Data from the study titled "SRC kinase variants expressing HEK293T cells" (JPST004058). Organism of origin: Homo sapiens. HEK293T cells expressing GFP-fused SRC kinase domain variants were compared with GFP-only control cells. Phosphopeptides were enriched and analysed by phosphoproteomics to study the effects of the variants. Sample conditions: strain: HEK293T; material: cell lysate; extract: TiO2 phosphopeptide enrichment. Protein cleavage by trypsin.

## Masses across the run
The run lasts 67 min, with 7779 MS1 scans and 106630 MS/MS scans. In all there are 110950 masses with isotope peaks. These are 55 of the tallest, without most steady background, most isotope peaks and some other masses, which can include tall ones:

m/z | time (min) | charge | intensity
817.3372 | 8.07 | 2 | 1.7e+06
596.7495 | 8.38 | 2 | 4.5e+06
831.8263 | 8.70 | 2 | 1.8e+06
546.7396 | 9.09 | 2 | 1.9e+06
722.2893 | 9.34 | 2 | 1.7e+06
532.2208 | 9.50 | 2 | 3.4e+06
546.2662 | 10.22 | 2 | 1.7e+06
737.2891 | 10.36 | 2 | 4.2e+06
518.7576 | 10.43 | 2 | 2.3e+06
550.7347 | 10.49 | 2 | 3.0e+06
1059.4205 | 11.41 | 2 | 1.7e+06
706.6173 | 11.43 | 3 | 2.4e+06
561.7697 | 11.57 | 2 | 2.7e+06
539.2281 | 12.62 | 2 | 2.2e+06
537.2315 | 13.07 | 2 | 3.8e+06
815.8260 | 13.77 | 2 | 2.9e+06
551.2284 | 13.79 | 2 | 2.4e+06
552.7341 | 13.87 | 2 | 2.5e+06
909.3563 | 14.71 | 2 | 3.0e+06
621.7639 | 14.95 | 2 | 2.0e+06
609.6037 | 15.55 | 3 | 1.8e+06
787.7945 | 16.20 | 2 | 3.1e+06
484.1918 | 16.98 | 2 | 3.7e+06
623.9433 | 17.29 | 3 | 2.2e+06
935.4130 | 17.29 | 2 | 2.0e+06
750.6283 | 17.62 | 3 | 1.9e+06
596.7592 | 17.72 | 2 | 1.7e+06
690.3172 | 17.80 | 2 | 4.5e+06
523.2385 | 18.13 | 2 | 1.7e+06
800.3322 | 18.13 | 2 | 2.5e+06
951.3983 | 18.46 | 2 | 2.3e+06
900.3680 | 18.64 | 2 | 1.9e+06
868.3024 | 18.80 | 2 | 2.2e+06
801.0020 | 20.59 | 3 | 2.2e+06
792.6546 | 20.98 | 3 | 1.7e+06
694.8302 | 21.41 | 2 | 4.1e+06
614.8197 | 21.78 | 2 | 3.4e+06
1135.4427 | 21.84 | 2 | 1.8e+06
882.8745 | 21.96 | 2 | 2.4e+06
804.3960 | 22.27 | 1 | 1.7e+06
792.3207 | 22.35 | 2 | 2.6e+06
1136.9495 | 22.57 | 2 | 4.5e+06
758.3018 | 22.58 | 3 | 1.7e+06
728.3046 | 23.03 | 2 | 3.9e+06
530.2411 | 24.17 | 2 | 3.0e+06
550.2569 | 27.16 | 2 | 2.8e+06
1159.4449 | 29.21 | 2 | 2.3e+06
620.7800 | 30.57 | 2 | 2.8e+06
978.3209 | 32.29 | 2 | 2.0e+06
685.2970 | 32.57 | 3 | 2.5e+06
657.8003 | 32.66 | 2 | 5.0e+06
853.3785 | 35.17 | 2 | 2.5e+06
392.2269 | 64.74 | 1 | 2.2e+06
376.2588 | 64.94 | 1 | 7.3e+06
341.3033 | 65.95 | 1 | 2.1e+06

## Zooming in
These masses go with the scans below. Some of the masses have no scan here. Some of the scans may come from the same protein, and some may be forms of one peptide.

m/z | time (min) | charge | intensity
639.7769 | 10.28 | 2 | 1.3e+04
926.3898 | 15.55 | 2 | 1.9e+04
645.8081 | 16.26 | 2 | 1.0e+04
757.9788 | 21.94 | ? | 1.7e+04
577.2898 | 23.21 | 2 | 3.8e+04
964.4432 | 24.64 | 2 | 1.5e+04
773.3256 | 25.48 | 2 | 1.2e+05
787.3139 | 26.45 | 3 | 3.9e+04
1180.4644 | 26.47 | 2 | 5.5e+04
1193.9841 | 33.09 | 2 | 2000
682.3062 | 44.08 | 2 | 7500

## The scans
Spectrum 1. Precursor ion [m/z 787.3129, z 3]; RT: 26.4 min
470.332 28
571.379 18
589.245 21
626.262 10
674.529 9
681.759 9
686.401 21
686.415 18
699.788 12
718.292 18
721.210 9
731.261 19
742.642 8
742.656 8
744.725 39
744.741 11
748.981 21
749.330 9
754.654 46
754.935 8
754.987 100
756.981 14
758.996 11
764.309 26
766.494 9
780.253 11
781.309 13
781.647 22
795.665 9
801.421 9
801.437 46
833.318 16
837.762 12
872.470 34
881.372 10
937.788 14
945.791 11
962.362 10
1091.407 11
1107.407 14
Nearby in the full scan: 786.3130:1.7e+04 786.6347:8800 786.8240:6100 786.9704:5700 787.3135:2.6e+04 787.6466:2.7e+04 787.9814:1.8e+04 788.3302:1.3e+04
ID: SKDEEEDEES[Phospho]DDADDTPILK (prob. 99%)
Source protein: Histone acetyltransferase KAT6A (KAT6A, Q92794)
Peak labels:
ion	m/z
y4	470.332
y5	571.379
b5	589.245
y11-H2O²⁺	626.262
y6	686.415
y12²⁺	699.788
b6	718.292
b13-H3PO4²⁺	731.261
b12²⁺	744.725
precursor-H3PO4³⁺	754.654
precursor-H3PO4³⁺ M+1	754.987
y13²⁺	764.309
b13²⁺	780.253
precursor-H2O³⁺	781.309
precursor-NH3³⁺	781.647
y7	801.437
b7	833.318
b14²⁺	837.762
y8	872.470
b16²⁺	945.791
b8	962.362
b9	1091.407
b19²⁺	1107.407

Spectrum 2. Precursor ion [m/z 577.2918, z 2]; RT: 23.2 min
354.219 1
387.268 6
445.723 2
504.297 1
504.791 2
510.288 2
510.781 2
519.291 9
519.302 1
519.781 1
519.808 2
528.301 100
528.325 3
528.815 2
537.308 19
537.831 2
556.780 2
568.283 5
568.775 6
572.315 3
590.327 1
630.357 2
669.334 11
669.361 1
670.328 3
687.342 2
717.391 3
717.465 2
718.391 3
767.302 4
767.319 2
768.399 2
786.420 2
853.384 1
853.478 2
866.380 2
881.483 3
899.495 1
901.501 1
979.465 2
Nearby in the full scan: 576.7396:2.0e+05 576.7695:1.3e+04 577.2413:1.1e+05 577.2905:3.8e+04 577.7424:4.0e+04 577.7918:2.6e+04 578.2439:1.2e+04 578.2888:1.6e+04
ID: RLS[Phospho]SQDVLR (prob. 90%); alternatively RLSS[Phospho]QDVLR (prob. 10%)
Source protein: Histone acetyltransferase KAT6A (KAT6A, Q92794)
Peak labels (first sequence):
ion	m/z
y3	387.268
precursor-H3PO4²⁺	528.301
precursor-H2O²⁺	568.283
precursor-NH3²⁺	568.775
y5	630.357
b6-H3PO4	669.334
y6	717.391
b6	767.302
b7-H3PO4	768.399
y7-H3PO4	786.420
b7	866.380
b8-H3PO4	881.483
y8-H3PO4	899.495
b8	979.465

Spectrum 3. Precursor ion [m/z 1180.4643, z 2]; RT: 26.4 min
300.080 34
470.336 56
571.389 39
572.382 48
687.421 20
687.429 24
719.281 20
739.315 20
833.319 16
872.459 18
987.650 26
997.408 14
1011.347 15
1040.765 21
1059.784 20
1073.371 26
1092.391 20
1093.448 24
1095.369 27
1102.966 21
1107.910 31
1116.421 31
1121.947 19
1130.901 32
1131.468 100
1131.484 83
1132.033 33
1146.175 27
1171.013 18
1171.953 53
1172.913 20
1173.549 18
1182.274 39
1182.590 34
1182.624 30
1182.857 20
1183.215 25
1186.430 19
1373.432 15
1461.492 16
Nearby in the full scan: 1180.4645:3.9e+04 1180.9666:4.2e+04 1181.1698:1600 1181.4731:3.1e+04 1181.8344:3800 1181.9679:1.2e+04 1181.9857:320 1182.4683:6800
ID: SKDEEEDEES[Phospho]DDADDTPILK (prob. 45%); alternatively S[Phospho]KDEEEDEESDDADDTPILK (prob. 35%)
Source protein: Histone acetyltransferase KAT6A (KAT6A, Q92794), if the peptide is right
Peak labels (first sequence):
ion	m/z
y4	470.336
y5	571.389
b7	833.319
precursor-NH3²⁺	1171.953
b11	1373.432

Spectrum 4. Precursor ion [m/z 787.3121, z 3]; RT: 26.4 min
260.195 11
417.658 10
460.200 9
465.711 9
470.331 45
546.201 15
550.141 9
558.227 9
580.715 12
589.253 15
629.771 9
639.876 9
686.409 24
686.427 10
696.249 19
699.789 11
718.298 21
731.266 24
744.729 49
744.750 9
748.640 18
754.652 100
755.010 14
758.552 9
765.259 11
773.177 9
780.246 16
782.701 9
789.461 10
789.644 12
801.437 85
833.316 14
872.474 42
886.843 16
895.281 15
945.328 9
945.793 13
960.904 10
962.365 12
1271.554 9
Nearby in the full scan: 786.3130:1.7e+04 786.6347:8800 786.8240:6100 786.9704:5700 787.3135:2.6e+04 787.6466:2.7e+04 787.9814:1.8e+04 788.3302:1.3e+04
The same precursor as scan 1 and at about the same time. The peaks in common include that scan's b12²⁺, b13²⁺, b16²⁺, y4, y6, y7, y8 and y12²⁺.
ID: SKDEEEDEES[Phospho]DDADDTPILK (prob. 99%)
Source protein: Histone acetyltransferase KAT6A (KAT6A, Q92794)
Peak labels:
ion	m/z
y2	260.195
b4	460.200
y4	470.331
b9²⁺	546.201
b10-H3PO4²⁺	580.715
b5	589.253
y6	686.409
y12²⁺	699.789
b6	718.298
b13-H3PO4²⁺	731.266
b12²⁺	744.729
precursor-H3PO4³⁺	754.652
b13²⁺	780.246
y7	801.437
b7	833.316
y8	872.474
b15²⁺	895.281
b8-NH3	945.328
b16²⁺	945.793
b8	962.365

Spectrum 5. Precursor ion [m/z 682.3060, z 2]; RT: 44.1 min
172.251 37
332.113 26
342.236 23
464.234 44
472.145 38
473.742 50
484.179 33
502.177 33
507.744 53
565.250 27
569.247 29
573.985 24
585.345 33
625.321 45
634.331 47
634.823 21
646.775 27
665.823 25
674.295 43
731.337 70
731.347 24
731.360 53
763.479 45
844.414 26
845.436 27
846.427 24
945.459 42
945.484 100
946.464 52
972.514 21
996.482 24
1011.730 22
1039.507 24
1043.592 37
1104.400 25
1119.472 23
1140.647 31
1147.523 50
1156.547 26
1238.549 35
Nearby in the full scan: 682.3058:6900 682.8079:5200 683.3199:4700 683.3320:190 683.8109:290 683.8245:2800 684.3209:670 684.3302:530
ID: SEDSTIY[Phospho]DLLK (prob. 99%)
Source protein: Rho guanine nucleotide exchange factor 10 (ARHGEF10, O15013)
Peak labels:
ion	m/z
b3	332.113
y7-H2O²⁺	464.234
int(IY[Phospho]D)	472.145
b5-H2O	502.177
y8-H2O²⁺	507.744
y9-H2O²⁺	565.250
y5	731.337
y6	844.414
y7	945.459
b9	1104.400
y9	1147.523

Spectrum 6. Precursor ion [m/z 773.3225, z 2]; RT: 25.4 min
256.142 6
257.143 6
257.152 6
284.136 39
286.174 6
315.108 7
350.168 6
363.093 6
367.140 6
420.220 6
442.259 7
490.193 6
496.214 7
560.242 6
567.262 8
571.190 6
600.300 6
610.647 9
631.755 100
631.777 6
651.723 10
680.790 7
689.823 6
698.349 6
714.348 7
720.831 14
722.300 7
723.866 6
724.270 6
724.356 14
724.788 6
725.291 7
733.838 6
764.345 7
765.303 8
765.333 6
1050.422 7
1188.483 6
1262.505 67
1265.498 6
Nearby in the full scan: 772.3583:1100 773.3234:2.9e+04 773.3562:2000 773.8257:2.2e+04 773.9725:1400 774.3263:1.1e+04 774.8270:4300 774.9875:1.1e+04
ID: PWPDATY[Phospho]GTGSASR (prob. 60%)
Source protein: Thyroid hormone receptor-associated protein 3 (THRAP3, Q9Y2W1), if the peptide is right
Peak labels:
ion	m/z
a2	256.142
b2	284.136
y4	420.220
y9²⁺	490.193
b4	496.214
b5	567.262
y12²⁺	631.755
y13²⁺	724.788
y13²⁺ M+1	725.291
y10	1050.422
y12	1262.505

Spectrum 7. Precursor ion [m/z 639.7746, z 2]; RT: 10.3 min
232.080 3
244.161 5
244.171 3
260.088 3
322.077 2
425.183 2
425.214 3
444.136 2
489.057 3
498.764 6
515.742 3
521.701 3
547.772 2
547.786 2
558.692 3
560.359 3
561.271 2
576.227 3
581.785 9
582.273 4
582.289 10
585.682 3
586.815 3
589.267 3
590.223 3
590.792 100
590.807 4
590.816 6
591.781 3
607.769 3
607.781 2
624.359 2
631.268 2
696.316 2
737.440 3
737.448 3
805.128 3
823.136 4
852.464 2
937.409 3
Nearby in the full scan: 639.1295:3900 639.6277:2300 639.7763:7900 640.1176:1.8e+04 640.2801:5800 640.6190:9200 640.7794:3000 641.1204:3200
ID: DS[Phospho]GSDLSHRPK (prob. 80%); alternatively DSGS[Phospho]DLSHRPK (prob. 10%)
Source protein: Histone acetyltransferase KAT7 (KAT7, O95251)
Peak labels (first sequence):
ion	m/z
int(GSD)	260.088
b5-H3PO4	444.136
y9²⁺	498.764
y10²⁺	582.273
precursor-H3PO4²⁺	590.792
y5	624.359
precursor-NH3²⁺	631.268
y6	737.440
y7	852.464
b9-H3PO4	937.409

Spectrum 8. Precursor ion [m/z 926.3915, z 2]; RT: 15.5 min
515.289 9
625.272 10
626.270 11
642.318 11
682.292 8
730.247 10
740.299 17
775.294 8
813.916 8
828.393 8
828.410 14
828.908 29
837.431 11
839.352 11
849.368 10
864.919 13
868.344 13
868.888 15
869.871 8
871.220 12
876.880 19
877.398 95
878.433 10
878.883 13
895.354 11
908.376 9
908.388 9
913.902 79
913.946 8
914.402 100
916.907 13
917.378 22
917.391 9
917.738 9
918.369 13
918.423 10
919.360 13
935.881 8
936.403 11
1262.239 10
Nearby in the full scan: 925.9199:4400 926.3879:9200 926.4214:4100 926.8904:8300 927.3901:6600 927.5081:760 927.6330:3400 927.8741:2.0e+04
ID: SSARLS[Phospho]QSSQDSS[Phospho]PVR (prob. 45%); alternatively SSARLS[Phospho]QSSQDS[Phospho]SPVR (prob. 20%); alternatively S[Phospho]SARLSQSSQDSS[Phospho]PVR (prob. 5%)
Source protein: Histone acetyltransferase KAT7 (KAT7, O95251), if the peptide is right
Peak labels (first sequence):
ion	m/z
b5	515.289
y5	625.272
y6-H3PO4	642.318
b6	682.292
y6	740.299
y14²⁺	839.352
y7	868.344
precursor-H3PO4²⁺	877.398
precursor-H2O²⁺	917.378

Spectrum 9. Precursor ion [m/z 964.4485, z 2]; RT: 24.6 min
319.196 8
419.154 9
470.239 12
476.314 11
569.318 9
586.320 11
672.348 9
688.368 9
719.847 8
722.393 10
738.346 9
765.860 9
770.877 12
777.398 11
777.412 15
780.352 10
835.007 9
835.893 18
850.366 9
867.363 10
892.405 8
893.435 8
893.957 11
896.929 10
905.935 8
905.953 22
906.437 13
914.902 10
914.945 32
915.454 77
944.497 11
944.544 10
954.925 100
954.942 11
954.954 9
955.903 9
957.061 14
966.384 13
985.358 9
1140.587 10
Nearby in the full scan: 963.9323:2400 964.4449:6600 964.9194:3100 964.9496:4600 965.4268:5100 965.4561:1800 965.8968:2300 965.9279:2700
ID: KTEAELSQDLETS[Phospho]PTAK (prob. 25%); alternatively KTEAELS[Phospho]QDLETSPTAK (prob. 20%); alternatively KTEAELSQDLET[Phospho]SPTAK (prob. 10%)
Source protein: Centrosome-associated protein 350 (CEP350, Q5VT06), if the peptide is right
Peak labels (first sequence):
ion	m/z
y3	319.196
y6-H3PO4	586.320
b6	672.348
precursor-H3PO4²⁺	915.454

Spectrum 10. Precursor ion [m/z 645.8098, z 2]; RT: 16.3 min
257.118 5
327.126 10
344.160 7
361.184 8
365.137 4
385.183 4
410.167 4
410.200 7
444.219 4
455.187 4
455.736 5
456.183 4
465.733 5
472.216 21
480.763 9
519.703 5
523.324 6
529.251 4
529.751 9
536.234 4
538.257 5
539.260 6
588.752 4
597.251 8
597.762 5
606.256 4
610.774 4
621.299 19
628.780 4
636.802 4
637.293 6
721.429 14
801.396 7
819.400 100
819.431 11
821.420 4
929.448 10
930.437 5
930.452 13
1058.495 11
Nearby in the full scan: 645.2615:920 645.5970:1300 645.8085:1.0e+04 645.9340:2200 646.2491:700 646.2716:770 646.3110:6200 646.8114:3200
ID: SQQQPTPVT[Phospho]PK (prob. 90%)
Source protein: Histone acetyltransferase KAT7 (KAT7, O95251)
Peak labels:
ion	m/z
b3-NH3	327.126
b3	344.160
int(QQQ)	385.183
y7²⁺	410.200
a4	444.219
b4-NH3	455.187
b4	472.216
y5-H3PO4	523.324
y9-H2O²⁺	529.251
y9-NH3²⁺	529.751
y9²⁺	538.257
y5	621.299
precursor-H2O²⁺	636.802
precursor-NH3²⁺	637.293
y7-H3PO4	721.429
y7-H2O	801.396
y7	819.400
y8-H2O	929.448
y8-NH3	930.437
y9-NH3	1058.495

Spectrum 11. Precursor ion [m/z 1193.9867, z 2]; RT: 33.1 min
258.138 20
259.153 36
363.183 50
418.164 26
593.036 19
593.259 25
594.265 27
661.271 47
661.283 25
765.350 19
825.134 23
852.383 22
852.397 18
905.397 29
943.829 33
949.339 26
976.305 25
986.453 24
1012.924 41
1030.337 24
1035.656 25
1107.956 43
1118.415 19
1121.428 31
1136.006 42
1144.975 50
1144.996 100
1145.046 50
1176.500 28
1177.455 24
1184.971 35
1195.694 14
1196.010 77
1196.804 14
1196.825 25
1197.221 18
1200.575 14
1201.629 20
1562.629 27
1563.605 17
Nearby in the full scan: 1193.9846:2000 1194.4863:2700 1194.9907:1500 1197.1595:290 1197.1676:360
ID: S[Phospho]STSGATSFGSNEEISEC[Carbamidomethyl]LSEK (prob. 30%); alternatively SSTSGATSFGSNEEIS[Phospho]EC[Carbamidomethyl]LSEK (prob. 5%); alternatively SSTSGATSFGS[Phospho]NEEISEC[Carbamidomethyl]LSEK (prob. 5%); alternatively SSTSGATS[Phospho]FGSNEEISEC[Carbamidomethyl]LSEK (prob. 5%)
Source protein: Centrosome-associated protein 350 (CEP350, Q5VT06), if the peptide is right
Peak labels (first sequence):
ion	m/z
y3	363.183
b8-H3PO4	661.283
y6	765.350
y7	852.383
precursor-H3PO4²⁺	1144.996
precursor-H2O²⁺	1184.971

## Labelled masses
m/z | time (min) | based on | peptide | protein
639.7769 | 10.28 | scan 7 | DS[Phospho]GSDLSHRPK (site uncertain) | KAT7
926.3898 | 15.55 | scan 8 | SSARLS[Phospho]QSSQDSS[Phospho]PVR (only a guess) | KAT7, if the peptide is right
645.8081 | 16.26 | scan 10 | SQQQPTPVT[Phospho]PK | KAT7
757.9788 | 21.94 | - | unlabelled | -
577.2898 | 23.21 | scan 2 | RLS[Phospho]SQDVLR (site uncertain) | KAT6A
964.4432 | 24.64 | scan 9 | KTEAELSQDLETS[Phospho]PTAK (only a guess) | CEP350, if the peptide is right
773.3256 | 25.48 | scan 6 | PWPDATY[Phospho]GTGSASR (uncertain) | THRAP3, if the peptide is right
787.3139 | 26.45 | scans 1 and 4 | SKDEEEDEES[Phospho]DDADDTPILK | KAT6A
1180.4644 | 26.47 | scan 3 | SKDEEEDEES[Phospho]DDADDTPILK (only a guess) | KAT6A, if the peptide is right
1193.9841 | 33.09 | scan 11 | S[Phospho]STSGATSFGSNEEISEC[Carbamidomethyl]LSEK (only a guess) | CEP350, if the peptide is right
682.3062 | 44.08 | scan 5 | SEDSTIY[Phospho]DLLK | ARHGEF10

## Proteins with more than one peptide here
- Scans 1, 2 and 4: 2 peptides of Histone acetyltransferase KAT6A (KAT6A, Q92794). These scans cover residues 1087-1095 and 1104-1123 of its 2004 residues. Scan 3 may belong here too.
- Scans 7 and 10: 2 peptides of Histone acetyltransferase KAT7 (KAT7, O95251). These scans cover residues 80-90 and 161-171 of its 611 residues. Scan 8 may belong here too.